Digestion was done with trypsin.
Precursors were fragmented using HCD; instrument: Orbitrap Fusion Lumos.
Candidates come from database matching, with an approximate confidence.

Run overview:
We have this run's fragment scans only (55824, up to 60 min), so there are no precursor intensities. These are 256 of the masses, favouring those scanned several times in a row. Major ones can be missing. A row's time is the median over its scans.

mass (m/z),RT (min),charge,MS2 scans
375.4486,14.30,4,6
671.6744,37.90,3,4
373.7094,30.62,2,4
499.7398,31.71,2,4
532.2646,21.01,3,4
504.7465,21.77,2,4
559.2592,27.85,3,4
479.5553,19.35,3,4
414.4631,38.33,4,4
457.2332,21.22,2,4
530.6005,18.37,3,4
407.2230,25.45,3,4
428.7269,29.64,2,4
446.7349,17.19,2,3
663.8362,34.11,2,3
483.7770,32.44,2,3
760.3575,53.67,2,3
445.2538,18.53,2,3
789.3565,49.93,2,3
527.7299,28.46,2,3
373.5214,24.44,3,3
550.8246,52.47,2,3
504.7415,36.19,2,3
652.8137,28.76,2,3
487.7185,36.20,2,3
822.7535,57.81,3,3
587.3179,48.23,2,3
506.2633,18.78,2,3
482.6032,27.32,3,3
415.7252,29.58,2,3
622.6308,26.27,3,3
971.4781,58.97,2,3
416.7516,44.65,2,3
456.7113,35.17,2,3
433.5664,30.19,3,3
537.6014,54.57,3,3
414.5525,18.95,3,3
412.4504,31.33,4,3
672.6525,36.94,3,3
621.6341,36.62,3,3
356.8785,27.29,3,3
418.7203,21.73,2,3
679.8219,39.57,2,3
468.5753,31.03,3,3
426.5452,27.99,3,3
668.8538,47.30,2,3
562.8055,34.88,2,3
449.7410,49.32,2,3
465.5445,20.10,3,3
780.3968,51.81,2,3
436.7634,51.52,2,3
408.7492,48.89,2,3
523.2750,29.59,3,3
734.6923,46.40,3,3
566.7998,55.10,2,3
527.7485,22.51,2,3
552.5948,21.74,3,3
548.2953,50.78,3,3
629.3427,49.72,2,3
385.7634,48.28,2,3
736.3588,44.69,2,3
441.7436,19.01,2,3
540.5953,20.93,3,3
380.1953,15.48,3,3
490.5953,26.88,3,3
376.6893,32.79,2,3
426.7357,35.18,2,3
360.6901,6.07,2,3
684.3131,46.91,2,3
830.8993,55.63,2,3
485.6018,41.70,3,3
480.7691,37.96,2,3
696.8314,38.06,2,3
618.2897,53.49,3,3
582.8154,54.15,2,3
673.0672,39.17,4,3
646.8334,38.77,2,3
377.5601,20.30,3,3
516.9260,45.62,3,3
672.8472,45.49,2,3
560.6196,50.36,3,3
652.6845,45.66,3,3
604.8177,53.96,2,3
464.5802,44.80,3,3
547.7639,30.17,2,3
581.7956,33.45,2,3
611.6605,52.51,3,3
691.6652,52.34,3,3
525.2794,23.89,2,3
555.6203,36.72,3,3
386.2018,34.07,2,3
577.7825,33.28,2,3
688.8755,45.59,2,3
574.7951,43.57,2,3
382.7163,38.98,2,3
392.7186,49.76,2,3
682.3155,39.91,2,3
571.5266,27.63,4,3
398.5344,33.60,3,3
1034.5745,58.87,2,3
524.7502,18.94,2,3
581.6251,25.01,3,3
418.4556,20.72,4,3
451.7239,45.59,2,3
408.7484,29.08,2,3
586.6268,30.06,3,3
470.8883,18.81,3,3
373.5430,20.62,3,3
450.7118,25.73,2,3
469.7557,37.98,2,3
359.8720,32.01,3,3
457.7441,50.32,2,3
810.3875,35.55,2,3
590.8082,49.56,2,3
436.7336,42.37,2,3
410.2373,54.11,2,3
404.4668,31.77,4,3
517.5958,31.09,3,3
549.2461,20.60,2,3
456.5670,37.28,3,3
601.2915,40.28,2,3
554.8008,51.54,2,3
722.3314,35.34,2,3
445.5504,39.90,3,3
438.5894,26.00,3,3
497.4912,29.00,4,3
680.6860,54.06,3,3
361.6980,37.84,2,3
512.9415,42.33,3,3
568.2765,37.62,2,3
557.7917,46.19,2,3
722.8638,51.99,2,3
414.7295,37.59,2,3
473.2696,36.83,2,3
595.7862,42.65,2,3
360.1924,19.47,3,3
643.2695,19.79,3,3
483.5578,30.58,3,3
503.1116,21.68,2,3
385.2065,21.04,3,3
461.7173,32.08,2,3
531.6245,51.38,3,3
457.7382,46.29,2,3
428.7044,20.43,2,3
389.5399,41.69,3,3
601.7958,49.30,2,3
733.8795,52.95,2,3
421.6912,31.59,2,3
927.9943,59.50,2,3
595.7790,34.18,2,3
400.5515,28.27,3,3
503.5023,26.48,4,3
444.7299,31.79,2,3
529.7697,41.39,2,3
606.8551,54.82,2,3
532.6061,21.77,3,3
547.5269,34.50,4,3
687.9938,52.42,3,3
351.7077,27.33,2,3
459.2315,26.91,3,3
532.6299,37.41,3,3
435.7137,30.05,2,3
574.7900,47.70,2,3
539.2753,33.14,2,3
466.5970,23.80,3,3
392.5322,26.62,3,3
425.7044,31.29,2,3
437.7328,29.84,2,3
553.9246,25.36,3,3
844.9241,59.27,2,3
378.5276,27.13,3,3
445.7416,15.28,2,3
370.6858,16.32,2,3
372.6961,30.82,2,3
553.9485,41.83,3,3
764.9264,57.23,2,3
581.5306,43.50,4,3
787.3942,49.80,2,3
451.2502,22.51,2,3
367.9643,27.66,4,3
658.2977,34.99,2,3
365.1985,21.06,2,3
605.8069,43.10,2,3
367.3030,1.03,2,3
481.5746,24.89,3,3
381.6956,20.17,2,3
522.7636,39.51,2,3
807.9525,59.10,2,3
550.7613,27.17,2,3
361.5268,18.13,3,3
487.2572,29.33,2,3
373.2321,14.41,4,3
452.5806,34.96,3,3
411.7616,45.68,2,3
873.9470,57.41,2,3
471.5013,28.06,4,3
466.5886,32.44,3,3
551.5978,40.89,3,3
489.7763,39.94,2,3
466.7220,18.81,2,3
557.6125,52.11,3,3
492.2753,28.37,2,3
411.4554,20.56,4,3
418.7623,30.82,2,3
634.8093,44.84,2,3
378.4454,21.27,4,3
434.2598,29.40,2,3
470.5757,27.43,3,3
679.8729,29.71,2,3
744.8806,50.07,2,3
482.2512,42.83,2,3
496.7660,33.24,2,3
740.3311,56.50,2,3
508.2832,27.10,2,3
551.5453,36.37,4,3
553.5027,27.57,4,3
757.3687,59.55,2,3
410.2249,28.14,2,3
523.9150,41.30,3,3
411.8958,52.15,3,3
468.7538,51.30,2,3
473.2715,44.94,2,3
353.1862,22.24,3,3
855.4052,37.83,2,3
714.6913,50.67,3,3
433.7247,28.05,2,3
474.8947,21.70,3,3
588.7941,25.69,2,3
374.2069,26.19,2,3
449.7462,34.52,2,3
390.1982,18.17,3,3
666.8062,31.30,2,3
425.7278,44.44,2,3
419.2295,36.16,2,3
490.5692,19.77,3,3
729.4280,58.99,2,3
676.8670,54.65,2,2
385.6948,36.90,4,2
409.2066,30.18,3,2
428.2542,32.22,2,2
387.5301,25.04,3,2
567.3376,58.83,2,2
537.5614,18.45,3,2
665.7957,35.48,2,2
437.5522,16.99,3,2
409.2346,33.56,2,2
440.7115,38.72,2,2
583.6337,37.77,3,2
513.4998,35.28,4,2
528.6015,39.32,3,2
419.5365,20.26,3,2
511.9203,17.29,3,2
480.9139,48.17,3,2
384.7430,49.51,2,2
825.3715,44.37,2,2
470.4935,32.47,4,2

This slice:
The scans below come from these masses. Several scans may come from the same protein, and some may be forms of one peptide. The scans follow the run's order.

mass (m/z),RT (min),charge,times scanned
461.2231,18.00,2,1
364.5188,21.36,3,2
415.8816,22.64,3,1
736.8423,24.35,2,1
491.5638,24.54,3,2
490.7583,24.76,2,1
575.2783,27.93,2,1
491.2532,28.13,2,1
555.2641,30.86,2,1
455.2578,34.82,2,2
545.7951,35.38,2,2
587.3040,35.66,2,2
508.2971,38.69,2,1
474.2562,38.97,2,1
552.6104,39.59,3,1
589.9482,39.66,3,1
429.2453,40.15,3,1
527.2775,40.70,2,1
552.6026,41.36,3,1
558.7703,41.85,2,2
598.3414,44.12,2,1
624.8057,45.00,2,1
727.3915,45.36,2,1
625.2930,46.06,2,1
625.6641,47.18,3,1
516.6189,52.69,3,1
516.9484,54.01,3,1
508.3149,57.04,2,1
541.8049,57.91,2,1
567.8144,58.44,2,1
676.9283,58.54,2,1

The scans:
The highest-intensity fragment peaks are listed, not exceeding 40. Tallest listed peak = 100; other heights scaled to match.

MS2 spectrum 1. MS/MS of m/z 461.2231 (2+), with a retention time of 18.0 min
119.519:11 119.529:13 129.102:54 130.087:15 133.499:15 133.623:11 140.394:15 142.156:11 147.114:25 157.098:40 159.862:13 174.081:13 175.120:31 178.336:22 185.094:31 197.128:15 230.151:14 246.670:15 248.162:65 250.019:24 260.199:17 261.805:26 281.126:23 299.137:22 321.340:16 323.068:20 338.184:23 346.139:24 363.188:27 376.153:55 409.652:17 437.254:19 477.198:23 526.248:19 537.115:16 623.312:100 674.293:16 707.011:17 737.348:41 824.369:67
Labelled peaks:
147.114  y1 +K
248.162  y2 +T
363.188  y3 +D
526.248  y4 +Y
623.312  y5 +P
737.348  y6 +N
824.369  y7 +S
185.094  b2 +PS
299.137  b3 +N
674.293  b6 +PYD
129.102  y1-H2O
130.087  y1-NH3
230.151  y2-H2O
281.126  b3-H2O
157.098  a2
376.153  internal PYD
477.198  internal PYDT
Candidate peptides:
1. PSNPYDTK, probability 0.99

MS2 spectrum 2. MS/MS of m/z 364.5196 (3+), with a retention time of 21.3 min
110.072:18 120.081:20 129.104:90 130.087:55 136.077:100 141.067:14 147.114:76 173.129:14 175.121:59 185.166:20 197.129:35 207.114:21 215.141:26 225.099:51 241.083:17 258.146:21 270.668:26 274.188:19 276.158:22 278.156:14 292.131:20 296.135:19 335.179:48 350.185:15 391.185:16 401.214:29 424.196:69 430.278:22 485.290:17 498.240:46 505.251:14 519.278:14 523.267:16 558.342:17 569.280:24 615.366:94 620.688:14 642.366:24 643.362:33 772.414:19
Labelled peaks:
147.114  y1 +K
278.156  y2 +M
335.179  y3 +G
498.240  y4 +Y
569.280  y5 +A
225.099  b2 +SH
296.135  b3 +A
424.196  b5 +AG
523.267  b6 +V
129.104  y1-H2O
130.087  y1-NH3
505.251  b6-H2O
292.131  internal AYG
110.072  Imm-H
136.077  Imm-Y
Candidate peptides:
1. SHAAGVAYGMK, probability 0.99

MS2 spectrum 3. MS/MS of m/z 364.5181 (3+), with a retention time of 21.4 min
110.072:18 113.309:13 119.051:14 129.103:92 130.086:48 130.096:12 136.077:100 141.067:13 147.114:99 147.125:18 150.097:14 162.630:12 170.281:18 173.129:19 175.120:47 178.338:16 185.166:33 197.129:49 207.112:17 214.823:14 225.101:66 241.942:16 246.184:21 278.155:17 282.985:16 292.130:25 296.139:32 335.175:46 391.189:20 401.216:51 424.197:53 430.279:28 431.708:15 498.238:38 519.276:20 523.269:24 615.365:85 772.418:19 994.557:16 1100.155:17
Same precursor as scan 2 and at about the same time. The peaks in common include that scan's b2, b3, b5, b6, y1, y2, y3 and y4.
Labelled peaks:
147.114  y1 +K
278.155  y2 +M
335.175  y3 +G
498.238  y4 +Y
225.101  b2 +SH
296.139  b3 +A
424.197  b5 +AG
523.269  b6 +V
129.103  y1-H2O
130.086  y1-NH3
292.130  internal AYG
110.072  Imm-H
136.077  Imm-Y
Candidate peptides:
1. SHAAGVAYGMK, probability 0.99

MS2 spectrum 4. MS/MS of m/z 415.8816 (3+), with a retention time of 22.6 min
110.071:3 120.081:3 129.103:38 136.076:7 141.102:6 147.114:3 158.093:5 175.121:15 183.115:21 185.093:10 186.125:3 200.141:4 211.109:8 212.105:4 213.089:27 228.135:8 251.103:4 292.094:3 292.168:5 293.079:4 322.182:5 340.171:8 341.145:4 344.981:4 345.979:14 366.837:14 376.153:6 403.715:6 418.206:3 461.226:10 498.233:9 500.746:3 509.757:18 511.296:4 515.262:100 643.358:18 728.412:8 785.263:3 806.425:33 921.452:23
Labelled peaks:
175.121  y1 +R
418.206  y3 +NE
515.262  y4 +P
643.358  y5 +K
322.182  y5(2+)
806.425  y6 +Y
403.715  y6(2+)
921.452  y7 +D
461.226  y7(2+)
509.757  y8(2+) +P
340.171  y8(3+)
228.135  b2 +IN
158.093  y1-NH3
498.233  y4-NH3
500.746  y8-H2O(2+)
211.109  b2-NH3
200.141  a2
185.093  internal PD-CO
212.105  internal NP
213.089  internal PD
292.168  internal YK
376.153  internal PDY
136.076  Imm-Y
Candidate peptides:
1. INPDYKPNER, probability 0.99

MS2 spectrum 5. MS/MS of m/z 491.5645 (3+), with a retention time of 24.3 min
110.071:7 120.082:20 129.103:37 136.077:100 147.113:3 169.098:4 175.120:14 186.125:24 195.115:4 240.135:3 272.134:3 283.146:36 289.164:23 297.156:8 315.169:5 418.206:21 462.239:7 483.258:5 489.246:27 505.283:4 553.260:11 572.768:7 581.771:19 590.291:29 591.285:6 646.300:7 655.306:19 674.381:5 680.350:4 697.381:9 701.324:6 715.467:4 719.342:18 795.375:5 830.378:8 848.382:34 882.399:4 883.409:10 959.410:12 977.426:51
Labelled peaks:
175.120  y1 +R
289.164  y2 +N
418.206  y3 +E
489.246  y4 +A
590.291  y5 +T
719.342  y6 +E
848.382  y7 +E
977.426  y8 +E
553.260  y9(2+) +K
581.771  y10(2+) +G
655.306  y11(2+) +F
272.134  y2-NH3
701.324  y6-H2O
830.378  y7-H2O
959.410  y8-H2O
572.768  y10-H2O(2+)
646.300  y11-H2O(2+)
283.146  a2
186.125  internal GK
297.156  internal GKE-H2O
315.169  internal GKE
462.239  internal FGKE
120.082  Imm-F
136.077  Imm-Y
Candidate peptides:
1. YFGKEEETAENR, probability 0.99

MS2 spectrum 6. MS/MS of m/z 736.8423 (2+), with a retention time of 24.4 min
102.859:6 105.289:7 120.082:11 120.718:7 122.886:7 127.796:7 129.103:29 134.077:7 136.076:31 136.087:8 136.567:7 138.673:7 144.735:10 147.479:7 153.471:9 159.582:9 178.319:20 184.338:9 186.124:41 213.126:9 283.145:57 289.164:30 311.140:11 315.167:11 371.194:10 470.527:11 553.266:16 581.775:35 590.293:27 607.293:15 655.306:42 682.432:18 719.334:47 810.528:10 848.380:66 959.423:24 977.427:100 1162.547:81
Same neutral mass as scan 5, in a different charge state and at about the same time. Recurring here: scan 5's y2, y5, y6, y7, y8, y9(2+), y10(2+) and y11(2+).
Labelled peaks:
289.164  y2 +NR
590.293  y5 +TAE
719.334  y6 +E
848.380  y7 +E
977.427  y8 +E
553.266  y9(2+) +K
1162.547  y10 +G
581.775  y10(2+)
655.306  y11(2+) +F
311.140  b2 +YF
959.423  y8-H2O
607.293  b5-H2O
283.145  a2
186.124  internal GK
315.167  internal GKE
120.082  Imm-F
136.076  Imm-Y
Candidate peptides:
1. YFGKEEETAENR, probability 0.99

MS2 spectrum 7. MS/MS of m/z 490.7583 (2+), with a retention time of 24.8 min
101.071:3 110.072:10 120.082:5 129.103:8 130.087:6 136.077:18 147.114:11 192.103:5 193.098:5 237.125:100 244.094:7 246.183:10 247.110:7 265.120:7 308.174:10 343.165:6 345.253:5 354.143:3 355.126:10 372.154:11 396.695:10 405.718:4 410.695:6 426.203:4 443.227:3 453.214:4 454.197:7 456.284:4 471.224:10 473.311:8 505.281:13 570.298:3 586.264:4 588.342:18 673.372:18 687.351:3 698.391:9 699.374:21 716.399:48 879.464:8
Labelled peaks:
147.114  y1 +K
246.183  y2 +V
345.253  y3 +V
473.311  y4 +Q
588.342  y5 +D
716.399  y6 +Q
879.464  y7 +Y
265.120  b2 +TY
129.103  y1-H2O
130.087  y1-NH3
456.284  y4-NH3
698.391  y6-H2O
699.374  y6-NH3
247.110  b2-H2O
237.125  a2
244.094  internal QD
343.165  internal DQV
372.154  internal QDQ
471.224  internal QDQV
101.071  Imm-Q
136.077  Imm-Y
Candidate peptides:
1. TYQDQVVK, probability 0.99

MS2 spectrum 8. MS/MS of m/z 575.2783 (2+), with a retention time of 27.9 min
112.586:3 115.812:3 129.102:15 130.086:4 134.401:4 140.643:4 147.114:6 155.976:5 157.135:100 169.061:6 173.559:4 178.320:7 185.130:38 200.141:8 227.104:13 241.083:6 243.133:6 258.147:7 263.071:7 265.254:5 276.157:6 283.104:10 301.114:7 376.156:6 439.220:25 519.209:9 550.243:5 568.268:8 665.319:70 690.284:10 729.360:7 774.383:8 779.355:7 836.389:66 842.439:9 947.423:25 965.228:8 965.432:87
Labelled peaks:
147.114  y1 +K
276.157  y2 +E
439.220  y3 +Y
568.268  y4 +Q[Deamidated]
665.319  y5 +P
779.355  y6 +N
836.389  y7 +G
965.432  y8 +E
185.130  b2 +AL
129.102  y1-H2O
130.086  y1-NH3
258.147  y2-H2O
550.243  y4-H2O
947.423  y8-H2O
157.135  a2
227.104  internal PQ[Deamidated]
243.133  internal LE
283.104  internal EGN-H2O
301.114  internal EGN
519.209  internal PQ[Deamidated]YE
Candidate peptides:
1. ALEGNPQ[Deamidated]YEK, probability 0.98

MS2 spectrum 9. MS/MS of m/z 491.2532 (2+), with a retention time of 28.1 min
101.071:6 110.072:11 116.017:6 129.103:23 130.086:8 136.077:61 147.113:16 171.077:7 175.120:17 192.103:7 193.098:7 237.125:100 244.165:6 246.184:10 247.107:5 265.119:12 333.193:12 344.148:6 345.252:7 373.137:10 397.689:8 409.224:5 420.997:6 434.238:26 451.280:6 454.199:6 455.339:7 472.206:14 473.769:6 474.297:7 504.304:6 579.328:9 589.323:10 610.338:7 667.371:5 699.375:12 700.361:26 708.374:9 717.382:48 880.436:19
Relative to scan 7, this peptide measures about 0.99 Da heavier. The peaks in common include that scan's b2, y1, y2 and y3. Shifted by that mass: scan 7's y4 to 474.297, y5 to 589.323, y6 to 717.382, y7 to 880.436.
Labelled peaks:
147.113  y1 +K
246.184  y2 +V
345.252  y3 +V
474.297  y4 +Q[Deamidated]
589.323  y5 +D
717.382  y6 +Q
880.436  y7 +Y
265.119  b2 +TY
129.103  y1-H2O
130.086  y1-NH3
699.375  y6-H2O
700.361  y6-NH3
247.107  b2-H2O
237.125  a2
344.148  internal DQ[Deamidated]V
373.137  internal QDQ[Deamidated]
472.206  internal QDQ[Deamidated]V
101.071  Imm-Q
136.077  Imm-Y
Candidate peptides:
1. TYQDQ[Deamidated]VVK, probability 0.99

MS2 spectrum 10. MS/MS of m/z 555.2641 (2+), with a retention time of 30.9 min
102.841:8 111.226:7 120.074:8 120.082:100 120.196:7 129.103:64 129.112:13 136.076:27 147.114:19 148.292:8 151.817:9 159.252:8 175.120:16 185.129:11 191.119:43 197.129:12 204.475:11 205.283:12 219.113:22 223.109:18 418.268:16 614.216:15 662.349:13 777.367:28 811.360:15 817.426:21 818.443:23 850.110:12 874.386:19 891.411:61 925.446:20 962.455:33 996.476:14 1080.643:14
Labelled peaks:
147.114  y1 +K
418.268  y4 +GTL
777.367  y7 +DDE
891.411  y8 +N
962.455  y9 +A
219.113  b2 +FA
129.103  y1-H2O
874.386  y8-NH3
191.119  a2
120.082  Imm-F
Candidate peptides:
1. FANDDEGTLK, probability 0.99

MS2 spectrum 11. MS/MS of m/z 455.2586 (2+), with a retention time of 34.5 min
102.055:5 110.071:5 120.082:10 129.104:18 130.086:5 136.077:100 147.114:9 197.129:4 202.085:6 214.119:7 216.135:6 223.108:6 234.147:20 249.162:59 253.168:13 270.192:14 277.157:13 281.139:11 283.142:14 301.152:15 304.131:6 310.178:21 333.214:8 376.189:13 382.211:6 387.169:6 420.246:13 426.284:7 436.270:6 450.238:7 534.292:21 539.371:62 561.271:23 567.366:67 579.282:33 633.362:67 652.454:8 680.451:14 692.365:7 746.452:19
Labelled peaks:
147.114  y1 +K
234.147  y2 +S
333.214  y3 +V
420.246  y4 +S
534.292  y5 +N
633.362  y6 +V
746.452  y7 +L
277.157  b2 +YL
129.104  y1-H2O
130.086  y1-NH3
216.135  y2-H2O
249.162  a2
202.085  internal NS
214.119  internal VN
283.142  internal VNS-H2O
301.152  internal VNS
136.077  Imm-Y
Candidate peptides:
1. YLVNSVSK, probability 0.99

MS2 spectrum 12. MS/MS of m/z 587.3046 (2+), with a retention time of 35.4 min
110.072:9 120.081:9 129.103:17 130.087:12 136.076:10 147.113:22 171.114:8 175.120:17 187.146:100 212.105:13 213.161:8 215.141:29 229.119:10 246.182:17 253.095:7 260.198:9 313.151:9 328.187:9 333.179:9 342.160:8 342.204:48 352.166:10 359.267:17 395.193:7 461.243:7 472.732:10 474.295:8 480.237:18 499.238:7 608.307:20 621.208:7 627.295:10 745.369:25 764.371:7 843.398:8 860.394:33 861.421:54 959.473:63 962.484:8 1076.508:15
Labelled peaks:
147.113  y1 +K
333.179  y3 +GE
461.243  y4 +Q
608.307  y5 +F
745.369  y6 +H
860.394  y7 +D
959.473  y8 +V
480.237  y8(2+)
215.141  b2 +TI
129.103  y1-H2O
130.087  y1-NH3
187.146  a2
213.161  internal IV
253.095  internal DH
328.187  internal IVD
352.166  internal VDH
499.238  internal VDHF
110.072  Imm-H
120.081  Imm-F
Candidate peptides:
1. TIVDHFQGEK, probability 0.99

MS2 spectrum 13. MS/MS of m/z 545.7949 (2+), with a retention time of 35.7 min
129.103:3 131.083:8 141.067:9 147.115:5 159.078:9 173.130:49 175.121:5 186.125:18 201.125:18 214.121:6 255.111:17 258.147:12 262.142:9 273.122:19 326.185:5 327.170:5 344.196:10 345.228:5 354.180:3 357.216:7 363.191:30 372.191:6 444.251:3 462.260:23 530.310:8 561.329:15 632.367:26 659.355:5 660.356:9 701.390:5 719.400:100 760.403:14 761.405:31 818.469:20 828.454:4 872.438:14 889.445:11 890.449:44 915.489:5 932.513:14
Labelled peaks:
147.115  y1 +K
262.142  y2 +D
363.191  y3 +T
462.260  y4 +V
561.329  y5 +V
632.367  y6 +A
719.400  y7 +S
818.469  y8 +V
932.513  y9 +N
159.078  b2 +GT
273.122  b3 +N
372.191  b4 +V
129.103  y1-H2O
444.251  y4-H2O
701.390  y7-H2O
915.489  y9-NH3
141.067  b2-H2O
255.111  b3-H2O
354.180  b4-H2O
131.083  a2
344.196  a4
173.130  internal VT-CO
186.125  internal NV-CO
201.125  internal VT
214.121  internal NV
258.147  internal VSA
357.216  internal VSAV
Candidate peptides:
1. GTNVSAVVTDK, probability 0.99

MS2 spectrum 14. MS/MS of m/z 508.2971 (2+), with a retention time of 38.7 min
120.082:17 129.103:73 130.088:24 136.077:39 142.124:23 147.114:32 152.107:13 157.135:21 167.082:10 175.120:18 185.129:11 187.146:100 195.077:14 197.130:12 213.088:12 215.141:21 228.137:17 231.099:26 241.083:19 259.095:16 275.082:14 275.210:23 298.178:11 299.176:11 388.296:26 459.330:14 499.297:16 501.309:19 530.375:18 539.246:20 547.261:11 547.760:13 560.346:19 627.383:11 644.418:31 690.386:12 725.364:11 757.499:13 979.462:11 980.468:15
Labelled peaks:
147.114  y1 +K
275.210  y2 +K
388.296  y3 +I
459.330  y4 +A
530.375  y5 +A
644.418  y6 +N
757.499  y7 +L
259.095  b2 +EE
129.103  y1-H2O
130.088  y1-NH3
627.383  y6-NH3
241.083  b2-H2O
539.246  b5-H2O
231.099  a2
499.297  precursor-H2O(2+)
299.176  internal LNA
Candidate peptides:
1. EELNAAIKK, probability 0.99

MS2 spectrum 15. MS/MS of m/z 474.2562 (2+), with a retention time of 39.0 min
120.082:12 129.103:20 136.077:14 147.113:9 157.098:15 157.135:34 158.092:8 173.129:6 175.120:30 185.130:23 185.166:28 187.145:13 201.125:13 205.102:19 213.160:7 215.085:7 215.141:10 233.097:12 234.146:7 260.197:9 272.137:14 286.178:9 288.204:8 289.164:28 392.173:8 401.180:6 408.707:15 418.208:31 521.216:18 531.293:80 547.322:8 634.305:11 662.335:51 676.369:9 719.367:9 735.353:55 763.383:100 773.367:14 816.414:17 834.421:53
Labelled peaks:
175.120  y1 +R
289.164  y2 +N
418.208  y3 +E
531.293  y4 +I
662.335  y5 +M
763.383  y6 +T
834.421  y7 +A
185.130  b2 +LA
286.178  b3 +T
158.092  y1-NH3
272.137  y2-NH3
401.180  y3-NH3
816.414  y7-H2O
408.707  y7-H2O(2+)
157.135  a2
205.102  internal TM-CO
215.085  internal TM-H2O
233.097  internal TM
Candidate peptides:
1. LATMIENR, probability 0.99

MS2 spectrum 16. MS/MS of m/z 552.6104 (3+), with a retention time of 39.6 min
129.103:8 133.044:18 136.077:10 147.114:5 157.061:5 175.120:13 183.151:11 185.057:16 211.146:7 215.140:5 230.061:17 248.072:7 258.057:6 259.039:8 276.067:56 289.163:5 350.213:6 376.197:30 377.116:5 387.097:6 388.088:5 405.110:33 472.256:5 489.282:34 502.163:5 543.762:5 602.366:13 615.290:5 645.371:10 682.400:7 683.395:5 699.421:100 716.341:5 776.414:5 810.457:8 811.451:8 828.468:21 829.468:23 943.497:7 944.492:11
Labelled peaks:
175.120  y1 +R
645.371  y5
776.414  y6 +M
615.290  b5
716.341  b6 +T
136.077  Imm-Y
Candidate peptides:
1. SRQQDTYMTQLQR at M+1, probability 0.90

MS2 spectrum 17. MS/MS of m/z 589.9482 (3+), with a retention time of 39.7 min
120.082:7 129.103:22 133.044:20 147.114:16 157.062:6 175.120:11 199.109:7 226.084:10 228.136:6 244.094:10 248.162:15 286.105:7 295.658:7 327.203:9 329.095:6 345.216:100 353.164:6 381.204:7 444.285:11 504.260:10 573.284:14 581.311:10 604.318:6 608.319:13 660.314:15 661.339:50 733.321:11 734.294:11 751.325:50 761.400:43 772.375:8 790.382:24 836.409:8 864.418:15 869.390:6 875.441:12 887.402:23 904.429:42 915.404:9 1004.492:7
Labelled peaks:
147.114  y1 +K
248.162  y2 +T
345.216  y3 +P
444.285  y4 +V
604.318  y5 +C[Carbamidomethyl]
661.339  y6 +G
790.382  y7 +E
904.429  y8 +N
504.260  b5
751.325  b7 +SC[Carbamidomethyl]
864.418  b8 +I
129.103  y1-H2O
327.203  y3-H2O
772.375  y7-H2O
887.402  y8-NH3
573.284  b6-H2O
733.321  b7-H2O
734.294  b7-NH3
199.109  internal PT
226.084  internal NE-H2O
228.136  internal IN
244.094  internal NE
120.082  Imm-F
133.044  Imm-C(cam)
Candidate peptides:
1. KNFGGSC[Carbamidomethyl]INEGC[Carbamidomethyl]VPTK, probability 0.99

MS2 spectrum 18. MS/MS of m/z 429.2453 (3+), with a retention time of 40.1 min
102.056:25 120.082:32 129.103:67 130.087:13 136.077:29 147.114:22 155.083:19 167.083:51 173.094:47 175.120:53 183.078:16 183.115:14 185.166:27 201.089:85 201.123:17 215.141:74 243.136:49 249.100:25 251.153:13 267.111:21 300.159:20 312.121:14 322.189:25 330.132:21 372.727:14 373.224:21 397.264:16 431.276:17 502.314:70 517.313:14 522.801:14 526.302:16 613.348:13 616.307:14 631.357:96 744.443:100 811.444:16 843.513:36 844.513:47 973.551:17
Labelled peaks:
175.120  y1 +R
431.276  y3 +QK
502.314  y4 +A
631.357  y5 +E
744.443  y6 +L
372.727  y6(2+)
843.513  y7 +V
243.136  b2 +LE
613.348  y5-H2O
215.141  a2
173.094  internal EA-CO
183.078  internal EA-H2O
201.089  internal EA
300.159  internal AEV
312.121  internal EAE-H2O
330.132  internal EAE
102.056  Imm-E
Candidate peptides:
1. LEAEVLEAQKR, probability 0.99

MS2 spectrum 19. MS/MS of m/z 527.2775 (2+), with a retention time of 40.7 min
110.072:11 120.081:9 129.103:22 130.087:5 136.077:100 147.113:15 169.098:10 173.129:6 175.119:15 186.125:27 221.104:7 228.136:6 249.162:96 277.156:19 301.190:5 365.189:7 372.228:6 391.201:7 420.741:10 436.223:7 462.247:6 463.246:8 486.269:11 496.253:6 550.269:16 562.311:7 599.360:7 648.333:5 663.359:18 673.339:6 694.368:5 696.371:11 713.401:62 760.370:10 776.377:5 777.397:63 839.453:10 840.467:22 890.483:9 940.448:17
Labelled peaks:
147.113  y1 +K
365.189  y3 +M[Oxidation]A
436.223  y4 +A
550.269  y5 +N
663.359  y6 +L
777.397  y7 +N
890.483  y8 +I
277.156  b2 +YI
391.201  b3 +N
129.103  y1-H2O
130.087  y1-NH3
301.190  y3-CH4SO
372.228  y4-CH4SO
713.401  y7-CH4SO
760.370  y7-NH3
486.269  b4-H2O
249.162  a2
228.136  internal IN
136.077  Imm-Y
Candidate peptides:
1. YINLNAM[Oxidation]AK, probability 0.99

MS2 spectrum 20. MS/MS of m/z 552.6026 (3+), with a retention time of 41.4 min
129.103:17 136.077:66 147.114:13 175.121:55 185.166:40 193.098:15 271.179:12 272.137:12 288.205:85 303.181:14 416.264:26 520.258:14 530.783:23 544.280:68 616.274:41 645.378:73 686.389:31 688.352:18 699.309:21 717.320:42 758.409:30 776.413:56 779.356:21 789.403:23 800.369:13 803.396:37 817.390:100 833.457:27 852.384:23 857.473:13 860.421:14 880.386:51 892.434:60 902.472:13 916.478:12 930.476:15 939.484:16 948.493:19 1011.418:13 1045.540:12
Labelled peaks:
175.121  y1 +R
303.181  y2 +Q
416.264  y3 +L
645.378  y5 +TQ
776.413  y6 +M
939.484  y7 +Y
616.274  b5
717.320  b6 +T
880.386  b7 +Y
1011.418  b8 +M
758.409  y6-H2O
699.309  b6-H2O
136.077  Imm-Y
Candidate peptides:
1. SRQQ[Deamidated]DTYMTQLQR, probability 0.50
2. SRQ[Deamidated]QDTYMTQLQR, probability 0.45

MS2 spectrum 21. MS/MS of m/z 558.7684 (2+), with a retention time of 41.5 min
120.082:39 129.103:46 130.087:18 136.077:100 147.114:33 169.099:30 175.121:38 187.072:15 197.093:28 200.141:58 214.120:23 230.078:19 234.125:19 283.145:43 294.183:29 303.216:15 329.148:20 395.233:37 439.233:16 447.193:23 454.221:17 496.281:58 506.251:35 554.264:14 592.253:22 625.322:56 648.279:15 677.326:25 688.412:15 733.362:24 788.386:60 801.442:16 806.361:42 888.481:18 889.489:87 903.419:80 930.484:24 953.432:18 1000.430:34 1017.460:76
Labelled peaks:
147.114  y1 +K
294.183  y2 +F
395.233  y3 +T
496.281  y4 +T
625.322  y5 +E
788.386  y6 +Y
903.419  y7 +D
1017.460  y8 +N
214.120  b2 +VN
329.148  b3 +D
129.103  y1-H2O
130.087  y1-NH3
1000.430  y8-NH3
197.093  b2-NH3
230.078  internal ND
120.082  Imm-F
136.077  Imm-Y
Candidate peptides:
1. VNDYETTFK, probability 0.99

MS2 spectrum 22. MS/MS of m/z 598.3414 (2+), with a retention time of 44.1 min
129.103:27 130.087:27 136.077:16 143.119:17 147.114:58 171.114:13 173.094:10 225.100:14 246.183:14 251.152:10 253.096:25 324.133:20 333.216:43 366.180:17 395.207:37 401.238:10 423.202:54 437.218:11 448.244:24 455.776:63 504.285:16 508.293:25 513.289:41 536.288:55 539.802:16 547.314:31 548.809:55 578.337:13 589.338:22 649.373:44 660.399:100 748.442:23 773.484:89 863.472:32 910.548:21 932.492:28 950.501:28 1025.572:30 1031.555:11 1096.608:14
Labelled peaks:
147.114  y1 +K
246.183  y2 +V
333.216  y3 +S
448.244  y4 +D
547.314  y5 +V
660.399  y6 +L
773.484  y7 +I
910.548  y8 +H
455.776  y8(2+)
1025.572  y9 +D
513.289  y9(2+)
1096.608  y10 +A
548.809  y10(2+)
171.114  b2 +VA
423.202  b4 +DH
536.288  b5 +I
649.373  b6 +L
748.442  b7 +V
863.472  b8 +D
950.501  b9 +S
129.103  y1-H2O
130.087  y1-NH3
504.285  y9-H2O(2+)
539.802  y10-H2O(2+)
932.492  b9-H2O
1031.555  b10-H2O
143.119  a2
395.207  a4
508.293  a5
589.338  precursor-H2O(2+)
225.100  internal DH-CO
251.152  internal HI
253.096  internal DH
324.133  internal ADH
366.180  internal DHI
437.218  internal ADHI
Candidate peptides:
1. VADHILVDSVK, probability 0.99

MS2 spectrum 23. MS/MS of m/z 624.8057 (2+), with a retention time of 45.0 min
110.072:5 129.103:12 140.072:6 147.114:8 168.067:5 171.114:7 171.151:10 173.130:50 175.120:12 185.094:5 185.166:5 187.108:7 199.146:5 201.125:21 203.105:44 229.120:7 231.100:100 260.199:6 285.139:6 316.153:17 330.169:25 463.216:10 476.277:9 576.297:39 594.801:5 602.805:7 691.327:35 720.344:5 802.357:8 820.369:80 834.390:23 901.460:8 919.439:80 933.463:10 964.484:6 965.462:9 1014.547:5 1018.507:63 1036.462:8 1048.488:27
Labelled peaks:
175.120  y1 +R
463.216  y3 +C[Carbamidomethyl]Q
576.297  y4 +L
691.327  y5 +D
820.369  y6 +E
919.439  y7 +V
1018.507  y8 +V
231.100  b2 +TE
330.169  b3 +V
802.357  y6-H2O
203.105  a2
171.151  internal VV-CO
199.146  internal VV
201.125  internal EV-CO
229.120  internal EV
Candidate peptides:
1. TEVVEDLC[Carbamidomethyl]QR, probability 0.99

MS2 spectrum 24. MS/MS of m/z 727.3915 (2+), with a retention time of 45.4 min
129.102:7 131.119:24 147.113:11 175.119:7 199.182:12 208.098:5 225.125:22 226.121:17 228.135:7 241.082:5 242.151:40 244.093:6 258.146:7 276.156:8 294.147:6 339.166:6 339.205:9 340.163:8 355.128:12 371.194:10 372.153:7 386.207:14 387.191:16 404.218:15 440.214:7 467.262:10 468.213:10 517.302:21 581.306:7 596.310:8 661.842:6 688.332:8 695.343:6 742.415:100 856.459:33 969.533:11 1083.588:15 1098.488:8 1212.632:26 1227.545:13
Labelled peaks:
147.113  y1 +K
276.156  y2 +E
404.218  y3 +Q
517.302  y4 +I
742.415  y6 +PQ
856.459  y7 +N
1083.588  y9 +NL
1212.632  y10 +E
242.151  b2 +LQ
371.194  b3 +E
129.102  y1-H2O
258.146  y2-H2O
386.207  y3-H2O
387.191  y3-NH3
661.842  y11-H2O(2+)
225.125  b2-NH3
468.213  b4-NH3
695.343  b6-NH3
226.121  internal PQ
228.135  internal NL
244.093  internal EN
339.205  internal PQI
340.163  internal NPQ
372.153  internal QEN
467.262  internal PQIQ
596.310  internal PQIQE
Candidate peptides:
1. LQENLNPQIQEK, probability 0.99

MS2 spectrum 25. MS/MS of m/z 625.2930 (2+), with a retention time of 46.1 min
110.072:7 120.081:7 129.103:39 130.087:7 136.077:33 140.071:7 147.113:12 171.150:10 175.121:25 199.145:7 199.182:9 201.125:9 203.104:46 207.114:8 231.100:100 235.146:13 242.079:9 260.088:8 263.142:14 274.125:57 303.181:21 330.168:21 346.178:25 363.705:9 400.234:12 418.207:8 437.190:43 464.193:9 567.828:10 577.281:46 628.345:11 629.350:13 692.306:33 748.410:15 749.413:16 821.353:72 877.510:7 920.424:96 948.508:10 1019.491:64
Against scan 23, the neutral mass is about 0.97 Da heavier. Recurring here: scan 23's b2, b3 and y1. Moved by the same mass: that scan's y3 to 464.193, y4 to 577.281, y5 to 692.306, y6 to 821.353, y7 to 920.424.
Labelled peaks:
175.121  y1 +R
464.193  y3 +C[Carbamidomethyl]Q[Deamidated]
577.281  y4 +L
692.306  y5 +D
821.353  y6 +E
920.424  y7 +V
1019.491  y8 +V
231.100  b2 +TE
330.168  b3 +V
203.104  a2
171.150  internal VV-CO
199.145  internal VV
274.125  internal LC[Carbamidomethyl]
Candidate peptides:
1. TEVVEDLC[Carbamidomethyl]Q[Deamidated]R, probability 0.95

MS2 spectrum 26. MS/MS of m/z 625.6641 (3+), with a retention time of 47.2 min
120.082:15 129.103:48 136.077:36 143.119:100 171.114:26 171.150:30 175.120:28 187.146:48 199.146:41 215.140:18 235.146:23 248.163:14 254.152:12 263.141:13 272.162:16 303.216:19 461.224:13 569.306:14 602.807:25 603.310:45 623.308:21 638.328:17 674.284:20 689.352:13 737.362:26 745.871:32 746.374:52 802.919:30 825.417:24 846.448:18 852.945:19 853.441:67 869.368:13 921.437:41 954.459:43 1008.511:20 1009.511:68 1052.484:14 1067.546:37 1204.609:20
Labelled peaks:
175.120  y1 +R
303.216  y2 +K
825.417  y6
954.459  y7 +E
1067.546  y8 +I
1204.609  y9 +H
602.807  y9(2+)
638.328  y10(2+) +A
745.871  y12(2+) +NT
852.945  y14(2+) +TI
171.114  b2 +GI
272.162  b3 +T
737.362  y12-NH3(2+)
254.152  b3-H2O
143.119  a2
187.146  internal IT-CO
215.140  internal IT
136.077  Imm-Y
746.374  y12(2+) M+1
Candidate peptides:
1. GITINTAHIEYETEKR, probability 0.99

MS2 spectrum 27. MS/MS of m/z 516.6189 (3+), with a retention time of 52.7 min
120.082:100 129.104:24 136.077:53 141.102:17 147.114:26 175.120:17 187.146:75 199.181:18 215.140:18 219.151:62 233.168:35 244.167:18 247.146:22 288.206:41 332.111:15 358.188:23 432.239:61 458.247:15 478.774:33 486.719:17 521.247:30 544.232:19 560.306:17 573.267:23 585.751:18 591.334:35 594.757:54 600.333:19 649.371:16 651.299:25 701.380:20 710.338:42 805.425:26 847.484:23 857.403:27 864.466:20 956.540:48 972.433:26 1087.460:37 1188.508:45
Labelled peaks:
147.114  y1 +K
649.371  y6
847.484  y8 +PT
432.239  b3 +RFQ
600.333  b5 +PA
701.380  b6 +T
129.104  y1-H2O
120.082  Imm-F
Candidate peptides:
1. RFQPATPTFLNAGK, probability 0.90

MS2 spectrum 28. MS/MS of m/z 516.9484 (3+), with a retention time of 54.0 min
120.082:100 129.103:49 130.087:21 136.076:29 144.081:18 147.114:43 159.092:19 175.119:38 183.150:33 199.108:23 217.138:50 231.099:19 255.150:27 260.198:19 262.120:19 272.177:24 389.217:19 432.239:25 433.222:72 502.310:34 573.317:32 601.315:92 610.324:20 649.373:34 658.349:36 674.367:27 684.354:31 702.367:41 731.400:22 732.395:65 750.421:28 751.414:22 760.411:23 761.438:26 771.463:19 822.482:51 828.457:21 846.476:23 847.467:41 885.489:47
Compared with scan 27, this peptide measures about 0.99 Da heavier. Shared peaks include that scan's y1, y6 and y8. Moved by the same mass: scan 27's b3 to 433.222, b5 to 601.315, b6 to 702.367.
Labelled peaks:
147.114  y1 +K
389.217  y4 +NAG
502.310  y5 +L
649.373  y6 +F
750.421  y7 +T
847.467  y8 +P
433.222  b3 +RFQ[Deamidated]
601.315  b5 +PA
702.367  b6 +T
129.103  y1-H2O
130.087  y1-NH3
144.081  b2-NH3(2+)
684.354  b6-H2O
573.317  a5
674.367  a6
199.108  internal TP
120.082  Imm-F
Candidate peptides:
1. RFQ[Deamidated]PATPTFLNAGK, probability 0.95

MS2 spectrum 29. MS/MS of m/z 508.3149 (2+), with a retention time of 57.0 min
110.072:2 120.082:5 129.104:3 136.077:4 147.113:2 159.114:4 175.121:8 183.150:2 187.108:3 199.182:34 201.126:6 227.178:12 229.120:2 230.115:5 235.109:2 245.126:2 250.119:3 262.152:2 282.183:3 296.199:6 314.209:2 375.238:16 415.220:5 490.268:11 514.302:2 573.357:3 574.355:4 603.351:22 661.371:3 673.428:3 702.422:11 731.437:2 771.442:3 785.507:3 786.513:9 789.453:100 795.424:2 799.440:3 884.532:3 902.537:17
Labelled peaks:
175.121  y1 +R
262.152  y2 +S
375.238  y3 +I
490.268  y4 +D
603.351  y5 +L
702.422  y6 +V
789.453  y7 +S
902.537  y8 +L
227.178  b2 +IL
314.209  b3 +S
245.126  y2-NH3
771.442  y7-H2O
884.532  y8-H2O
296.199  b3-H2O
199.182  a2
159.114  internal SV-CO
187.108  internal SV
201.126  internal LS
229.120  internal LD
415.220  internal SVLD
Candidate peptides:
1. ILSVLDISR, probability 0.99

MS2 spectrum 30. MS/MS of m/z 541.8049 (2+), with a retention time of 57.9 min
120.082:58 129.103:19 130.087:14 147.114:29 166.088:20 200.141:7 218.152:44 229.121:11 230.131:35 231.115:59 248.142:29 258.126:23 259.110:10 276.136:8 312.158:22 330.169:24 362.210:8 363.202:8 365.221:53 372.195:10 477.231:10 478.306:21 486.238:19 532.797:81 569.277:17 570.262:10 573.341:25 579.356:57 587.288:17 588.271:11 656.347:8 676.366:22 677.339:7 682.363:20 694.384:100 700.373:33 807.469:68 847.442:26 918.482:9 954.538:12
Labelled peaks:
147.114  y1 +K
218.152  y2 +A
365.221  y3 +F
478.306  y4 +L
579.356  y5 +T
694.384  y6 +D
807.469  y7 +L
954.538  y8 +F
276.136  b2 +QF
129.103  y1-H2O
130.087  y1-NH3
200.141  y2-H2O
676.366  y6-H2O
258.126  b2-H2O
259.110  b2-NH3
372.195  b3-NH3
486.238  b4-H2O
587.288  b5-H2O
588.271  b5-NH3
700.373  b6-H2O
847.442  b7-H2O
918.482  b8-H2O
248.142  a2
532.797  precursor-H2O(2+)
229.121  internal LD
312.158  internal LDT-H2O
330.169  internal LDT
362.210  internal TLF
120.082  Imm-F
Candidate peptides:
1. QFLDTLFAK, probability 0.99

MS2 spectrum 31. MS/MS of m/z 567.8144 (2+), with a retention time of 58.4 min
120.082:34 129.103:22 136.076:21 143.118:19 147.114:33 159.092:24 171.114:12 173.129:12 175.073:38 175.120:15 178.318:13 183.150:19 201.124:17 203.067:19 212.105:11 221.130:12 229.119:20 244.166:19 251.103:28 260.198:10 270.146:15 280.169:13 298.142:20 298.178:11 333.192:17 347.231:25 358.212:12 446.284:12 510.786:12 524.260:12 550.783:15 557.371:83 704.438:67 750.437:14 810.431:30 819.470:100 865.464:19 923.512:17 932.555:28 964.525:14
Labelled peaks:
147.114  y1 +K
260.198  y2 +L
347.231  y3 +S
557.371  y5 +PL
704.438  y6 +F
819.470  y7 +D
932.555  y8 +L
203.067  b2 +DS
129.103  y1-H2O
298.142  b3-H2O
175.073  a2
173.129  internal SL-CO
201.124  internal SL
229.119  internal LD
280.169  internal PLS-H2O
298.178  internal PLS
120.082  Imm-F
Candidate peptides:
1. DSLDFPLSLK, probability 0.90

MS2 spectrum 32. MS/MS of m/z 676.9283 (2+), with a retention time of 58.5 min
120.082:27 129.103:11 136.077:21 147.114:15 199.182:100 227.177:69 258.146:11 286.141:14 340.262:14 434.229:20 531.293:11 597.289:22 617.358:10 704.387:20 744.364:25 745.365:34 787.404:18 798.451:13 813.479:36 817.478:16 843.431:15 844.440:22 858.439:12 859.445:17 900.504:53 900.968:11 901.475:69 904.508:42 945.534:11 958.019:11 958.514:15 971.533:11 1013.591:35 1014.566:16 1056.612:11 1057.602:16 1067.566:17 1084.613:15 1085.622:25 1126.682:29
Labelled peaks:
147.114  y1 +K
617.358  y5
813.479  y7 +PV
900.504  y8 +S
1013.591  y9 +L
1126.682  y10 +I
227.177  b2 +LI
340.262  b3 +I
129.103  y1-H2O
258.146  y2-H2O
199.182  a2
Candidate peptides:
1. LIILSPVVELEK, probability 0.99
Probable co-eluting peptide: IISSDRDLLAVVFYGTEK, 3+, precursor 676.04. Ions: y4 434.229, y5 597.289, y6 744.364, b7 787.404, y7 843.431, b10 1084.613

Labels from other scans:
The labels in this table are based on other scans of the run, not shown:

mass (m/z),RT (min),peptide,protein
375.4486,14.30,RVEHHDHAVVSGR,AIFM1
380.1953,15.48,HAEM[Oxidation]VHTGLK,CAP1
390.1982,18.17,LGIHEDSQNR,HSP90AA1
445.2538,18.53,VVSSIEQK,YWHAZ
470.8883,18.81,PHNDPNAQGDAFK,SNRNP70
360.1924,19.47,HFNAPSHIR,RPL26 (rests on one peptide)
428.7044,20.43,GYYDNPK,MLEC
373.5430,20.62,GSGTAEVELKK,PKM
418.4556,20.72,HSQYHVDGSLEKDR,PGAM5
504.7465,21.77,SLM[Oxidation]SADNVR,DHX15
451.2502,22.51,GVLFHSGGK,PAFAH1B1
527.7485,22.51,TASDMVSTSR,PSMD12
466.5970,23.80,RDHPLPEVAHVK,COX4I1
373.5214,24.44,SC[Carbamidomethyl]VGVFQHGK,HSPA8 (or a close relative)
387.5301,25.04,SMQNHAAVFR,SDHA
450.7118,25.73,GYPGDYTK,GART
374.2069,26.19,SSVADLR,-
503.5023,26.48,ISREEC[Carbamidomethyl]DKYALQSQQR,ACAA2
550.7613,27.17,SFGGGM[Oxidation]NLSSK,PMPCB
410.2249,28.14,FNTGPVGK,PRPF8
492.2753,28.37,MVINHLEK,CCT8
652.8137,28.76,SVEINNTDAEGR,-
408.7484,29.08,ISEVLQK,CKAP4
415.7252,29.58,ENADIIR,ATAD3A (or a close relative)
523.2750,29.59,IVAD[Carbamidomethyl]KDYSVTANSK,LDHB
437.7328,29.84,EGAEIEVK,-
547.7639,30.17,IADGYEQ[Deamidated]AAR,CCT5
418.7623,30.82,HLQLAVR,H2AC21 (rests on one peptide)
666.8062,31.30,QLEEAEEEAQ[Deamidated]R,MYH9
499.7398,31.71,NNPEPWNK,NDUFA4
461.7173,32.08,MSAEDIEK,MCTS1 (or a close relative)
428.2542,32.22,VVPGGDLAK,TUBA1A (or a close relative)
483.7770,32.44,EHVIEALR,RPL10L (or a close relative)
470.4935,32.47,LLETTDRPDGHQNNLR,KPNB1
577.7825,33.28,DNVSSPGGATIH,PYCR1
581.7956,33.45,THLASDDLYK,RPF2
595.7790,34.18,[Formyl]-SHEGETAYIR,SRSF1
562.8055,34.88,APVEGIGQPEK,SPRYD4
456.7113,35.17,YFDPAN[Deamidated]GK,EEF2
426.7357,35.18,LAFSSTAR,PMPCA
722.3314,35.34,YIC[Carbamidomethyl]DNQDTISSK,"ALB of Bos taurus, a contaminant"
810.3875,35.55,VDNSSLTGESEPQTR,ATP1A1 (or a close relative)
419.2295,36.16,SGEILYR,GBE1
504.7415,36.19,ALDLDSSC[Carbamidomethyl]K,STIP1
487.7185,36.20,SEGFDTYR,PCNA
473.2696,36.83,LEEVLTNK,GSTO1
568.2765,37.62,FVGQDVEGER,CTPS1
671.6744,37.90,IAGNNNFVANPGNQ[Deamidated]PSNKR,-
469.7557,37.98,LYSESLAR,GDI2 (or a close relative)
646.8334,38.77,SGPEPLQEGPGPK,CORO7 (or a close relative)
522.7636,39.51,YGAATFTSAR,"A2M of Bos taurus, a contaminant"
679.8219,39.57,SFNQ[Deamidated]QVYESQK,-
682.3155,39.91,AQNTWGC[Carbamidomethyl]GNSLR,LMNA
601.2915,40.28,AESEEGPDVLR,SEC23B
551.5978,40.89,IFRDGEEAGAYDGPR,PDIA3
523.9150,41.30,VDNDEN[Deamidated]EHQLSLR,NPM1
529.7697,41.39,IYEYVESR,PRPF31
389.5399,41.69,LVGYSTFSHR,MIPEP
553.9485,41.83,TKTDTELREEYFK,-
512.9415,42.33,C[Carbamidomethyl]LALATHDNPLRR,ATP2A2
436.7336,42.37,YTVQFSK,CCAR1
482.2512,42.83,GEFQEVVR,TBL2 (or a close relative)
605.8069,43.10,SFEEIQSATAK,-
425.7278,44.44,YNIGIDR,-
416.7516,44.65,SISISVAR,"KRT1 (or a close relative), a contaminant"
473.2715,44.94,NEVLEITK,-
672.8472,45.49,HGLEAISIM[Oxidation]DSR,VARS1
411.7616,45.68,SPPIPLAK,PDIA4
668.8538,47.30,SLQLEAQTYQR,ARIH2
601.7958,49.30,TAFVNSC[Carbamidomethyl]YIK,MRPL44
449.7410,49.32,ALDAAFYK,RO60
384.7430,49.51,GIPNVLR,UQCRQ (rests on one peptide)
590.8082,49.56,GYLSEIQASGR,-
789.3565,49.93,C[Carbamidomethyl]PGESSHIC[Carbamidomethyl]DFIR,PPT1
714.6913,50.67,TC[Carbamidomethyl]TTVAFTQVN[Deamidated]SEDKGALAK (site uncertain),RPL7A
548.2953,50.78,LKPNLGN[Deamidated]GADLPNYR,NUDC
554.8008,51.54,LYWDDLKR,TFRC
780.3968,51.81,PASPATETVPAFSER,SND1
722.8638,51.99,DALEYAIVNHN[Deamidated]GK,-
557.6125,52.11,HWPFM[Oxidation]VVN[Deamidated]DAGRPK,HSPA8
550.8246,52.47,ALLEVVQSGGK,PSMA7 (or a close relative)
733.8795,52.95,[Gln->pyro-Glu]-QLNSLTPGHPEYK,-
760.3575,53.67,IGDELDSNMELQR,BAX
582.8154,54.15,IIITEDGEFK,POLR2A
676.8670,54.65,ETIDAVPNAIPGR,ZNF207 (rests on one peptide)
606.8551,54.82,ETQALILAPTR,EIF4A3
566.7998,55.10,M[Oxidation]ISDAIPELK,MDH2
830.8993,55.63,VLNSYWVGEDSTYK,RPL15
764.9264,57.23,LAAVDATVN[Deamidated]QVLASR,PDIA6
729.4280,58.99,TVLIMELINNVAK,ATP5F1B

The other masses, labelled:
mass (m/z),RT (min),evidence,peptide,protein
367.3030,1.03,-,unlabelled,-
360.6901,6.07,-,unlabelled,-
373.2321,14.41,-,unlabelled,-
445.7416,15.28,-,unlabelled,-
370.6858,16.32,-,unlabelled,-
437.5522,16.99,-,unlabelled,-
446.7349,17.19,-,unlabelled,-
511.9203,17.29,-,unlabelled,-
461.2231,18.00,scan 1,PSNPYDTK,-
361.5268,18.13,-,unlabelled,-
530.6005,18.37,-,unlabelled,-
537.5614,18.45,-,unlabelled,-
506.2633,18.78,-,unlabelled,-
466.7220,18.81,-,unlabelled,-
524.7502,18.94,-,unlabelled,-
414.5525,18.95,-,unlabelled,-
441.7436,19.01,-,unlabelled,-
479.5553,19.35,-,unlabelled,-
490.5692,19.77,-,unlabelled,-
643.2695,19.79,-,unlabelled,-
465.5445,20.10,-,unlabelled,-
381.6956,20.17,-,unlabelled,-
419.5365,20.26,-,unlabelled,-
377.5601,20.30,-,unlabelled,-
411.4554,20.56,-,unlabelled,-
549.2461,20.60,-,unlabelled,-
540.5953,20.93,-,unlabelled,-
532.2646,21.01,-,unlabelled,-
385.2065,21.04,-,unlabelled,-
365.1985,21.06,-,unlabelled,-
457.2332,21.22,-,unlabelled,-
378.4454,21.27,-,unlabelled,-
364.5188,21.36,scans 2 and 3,SHAAGVAYGMK,-
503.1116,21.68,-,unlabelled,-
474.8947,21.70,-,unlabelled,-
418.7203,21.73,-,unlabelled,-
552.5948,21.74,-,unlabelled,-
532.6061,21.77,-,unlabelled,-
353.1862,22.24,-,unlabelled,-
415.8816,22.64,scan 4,INPDYKPNER,-
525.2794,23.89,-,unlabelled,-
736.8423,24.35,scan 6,YFGKEEETAENR,-
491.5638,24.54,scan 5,YFGKEEETAENR,-
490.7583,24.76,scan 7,TYQDQVVK,-
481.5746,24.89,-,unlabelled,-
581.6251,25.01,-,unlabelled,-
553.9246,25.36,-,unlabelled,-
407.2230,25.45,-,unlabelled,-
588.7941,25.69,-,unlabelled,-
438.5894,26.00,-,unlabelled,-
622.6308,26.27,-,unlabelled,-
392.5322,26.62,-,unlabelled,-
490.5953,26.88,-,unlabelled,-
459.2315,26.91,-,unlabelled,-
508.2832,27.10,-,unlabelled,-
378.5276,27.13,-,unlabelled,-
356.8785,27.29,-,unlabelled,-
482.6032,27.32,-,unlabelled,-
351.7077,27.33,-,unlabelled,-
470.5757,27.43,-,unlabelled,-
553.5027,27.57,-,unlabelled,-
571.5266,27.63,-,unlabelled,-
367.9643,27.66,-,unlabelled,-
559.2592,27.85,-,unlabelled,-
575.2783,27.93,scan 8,ALEGNPQ[Deamidated]YEK,-
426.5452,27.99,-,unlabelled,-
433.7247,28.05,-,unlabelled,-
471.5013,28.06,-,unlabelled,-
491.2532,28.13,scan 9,TYQDQ[Deamidated]VVK,-
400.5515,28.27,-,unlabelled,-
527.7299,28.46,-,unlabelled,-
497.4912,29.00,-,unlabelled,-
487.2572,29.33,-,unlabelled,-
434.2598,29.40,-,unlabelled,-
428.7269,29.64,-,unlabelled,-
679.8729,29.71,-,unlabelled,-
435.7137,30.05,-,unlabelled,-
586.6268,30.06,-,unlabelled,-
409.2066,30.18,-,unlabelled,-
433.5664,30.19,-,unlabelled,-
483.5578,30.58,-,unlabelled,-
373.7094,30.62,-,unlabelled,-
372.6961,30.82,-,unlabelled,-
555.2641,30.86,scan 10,FANDDEGTLK,-
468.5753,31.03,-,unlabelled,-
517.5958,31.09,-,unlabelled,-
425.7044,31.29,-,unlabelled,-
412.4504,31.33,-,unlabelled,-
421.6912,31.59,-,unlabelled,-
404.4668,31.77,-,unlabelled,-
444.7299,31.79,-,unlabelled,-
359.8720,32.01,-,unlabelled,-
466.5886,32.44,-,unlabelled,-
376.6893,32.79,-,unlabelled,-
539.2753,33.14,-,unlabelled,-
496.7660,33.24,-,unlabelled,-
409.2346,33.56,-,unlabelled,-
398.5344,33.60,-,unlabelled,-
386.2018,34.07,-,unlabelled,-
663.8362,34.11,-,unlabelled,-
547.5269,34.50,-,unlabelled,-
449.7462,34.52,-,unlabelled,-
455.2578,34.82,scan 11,YLVNSVSK,-
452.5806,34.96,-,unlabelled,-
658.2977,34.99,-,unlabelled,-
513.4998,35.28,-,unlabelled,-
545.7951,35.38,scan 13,GTNVSAVVTDK,-
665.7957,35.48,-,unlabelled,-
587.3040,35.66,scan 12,TIVDHFQGEK,-
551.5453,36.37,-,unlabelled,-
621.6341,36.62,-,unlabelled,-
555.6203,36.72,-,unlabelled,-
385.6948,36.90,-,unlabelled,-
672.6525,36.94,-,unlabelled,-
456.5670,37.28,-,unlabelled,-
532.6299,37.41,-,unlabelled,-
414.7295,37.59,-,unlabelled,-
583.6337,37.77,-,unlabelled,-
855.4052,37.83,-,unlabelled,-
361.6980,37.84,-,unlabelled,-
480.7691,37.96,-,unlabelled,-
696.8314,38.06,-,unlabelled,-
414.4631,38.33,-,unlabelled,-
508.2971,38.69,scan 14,EELNAAIKK,-
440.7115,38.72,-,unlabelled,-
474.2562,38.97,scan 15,LATMIENR,-
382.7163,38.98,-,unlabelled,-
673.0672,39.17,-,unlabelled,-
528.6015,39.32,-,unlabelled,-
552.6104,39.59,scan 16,SRQQDTYMTQLQR at M+1,-
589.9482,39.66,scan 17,KNFGGSC[Carbamidomethyl]INEGC[Carbamidomethyl]VPTK,-
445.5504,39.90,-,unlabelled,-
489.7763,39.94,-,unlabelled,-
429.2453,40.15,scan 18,LEAEVLEAQKR,-
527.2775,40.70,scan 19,YINLNAM[Oxidation]AK,-
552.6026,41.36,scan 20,SRQQ[Deamidated]DTYMTQLQR (site uncertain),-
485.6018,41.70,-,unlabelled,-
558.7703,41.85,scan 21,VNDYETTFK,-
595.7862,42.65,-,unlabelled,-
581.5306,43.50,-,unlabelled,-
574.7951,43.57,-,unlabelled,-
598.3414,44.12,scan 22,VADHILVDSVK,-
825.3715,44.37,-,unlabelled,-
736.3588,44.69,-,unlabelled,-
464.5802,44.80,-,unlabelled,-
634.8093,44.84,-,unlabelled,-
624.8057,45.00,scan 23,TEVVEDLC[Carbamidomethyl]QR,-
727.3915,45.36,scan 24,LQENLNPQIQEK,-
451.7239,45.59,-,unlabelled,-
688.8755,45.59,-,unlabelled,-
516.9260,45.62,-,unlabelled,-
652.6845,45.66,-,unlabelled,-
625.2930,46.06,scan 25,TEVVEDLC[Carbamidomethyl]Q[Deamidated]R,-
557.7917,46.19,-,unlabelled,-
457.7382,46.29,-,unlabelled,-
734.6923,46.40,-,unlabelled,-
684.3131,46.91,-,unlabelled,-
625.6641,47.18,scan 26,GITINTAHIEYETEKR,-
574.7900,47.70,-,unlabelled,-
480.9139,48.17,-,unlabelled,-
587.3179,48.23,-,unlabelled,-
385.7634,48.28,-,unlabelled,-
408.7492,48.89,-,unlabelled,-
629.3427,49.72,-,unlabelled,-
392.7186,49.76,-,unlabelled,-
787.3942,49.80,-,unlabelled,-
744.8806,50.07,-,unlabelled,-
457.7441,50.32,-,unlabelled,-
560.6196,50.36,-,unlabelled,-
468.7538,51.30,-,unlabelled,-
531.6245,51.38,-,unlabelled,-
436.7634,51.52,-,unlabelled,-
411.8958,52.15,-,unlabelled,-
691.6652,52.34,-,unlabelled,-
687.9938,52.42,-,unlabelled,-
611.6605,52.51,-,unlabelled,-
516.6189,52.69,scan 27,RFQPATPTFLNAGK,-
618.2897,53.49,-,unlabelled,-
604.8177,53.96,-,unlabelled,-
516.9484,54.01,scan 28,RFQ[Deamidated]PATPTFLNAGK,-
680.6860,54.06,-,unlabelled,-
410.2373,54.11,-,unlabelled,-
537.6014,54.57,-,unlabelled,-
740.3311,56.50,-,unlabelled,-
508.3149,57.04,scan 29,ILSVLDISR,-
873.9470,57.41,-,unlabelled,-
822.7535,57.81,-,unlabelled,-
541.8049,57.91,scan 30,QFLDTLFAK,-
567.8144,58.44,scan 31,DSLDFPLSLK,-
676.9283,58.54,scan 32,LIILSPVVELEK,-
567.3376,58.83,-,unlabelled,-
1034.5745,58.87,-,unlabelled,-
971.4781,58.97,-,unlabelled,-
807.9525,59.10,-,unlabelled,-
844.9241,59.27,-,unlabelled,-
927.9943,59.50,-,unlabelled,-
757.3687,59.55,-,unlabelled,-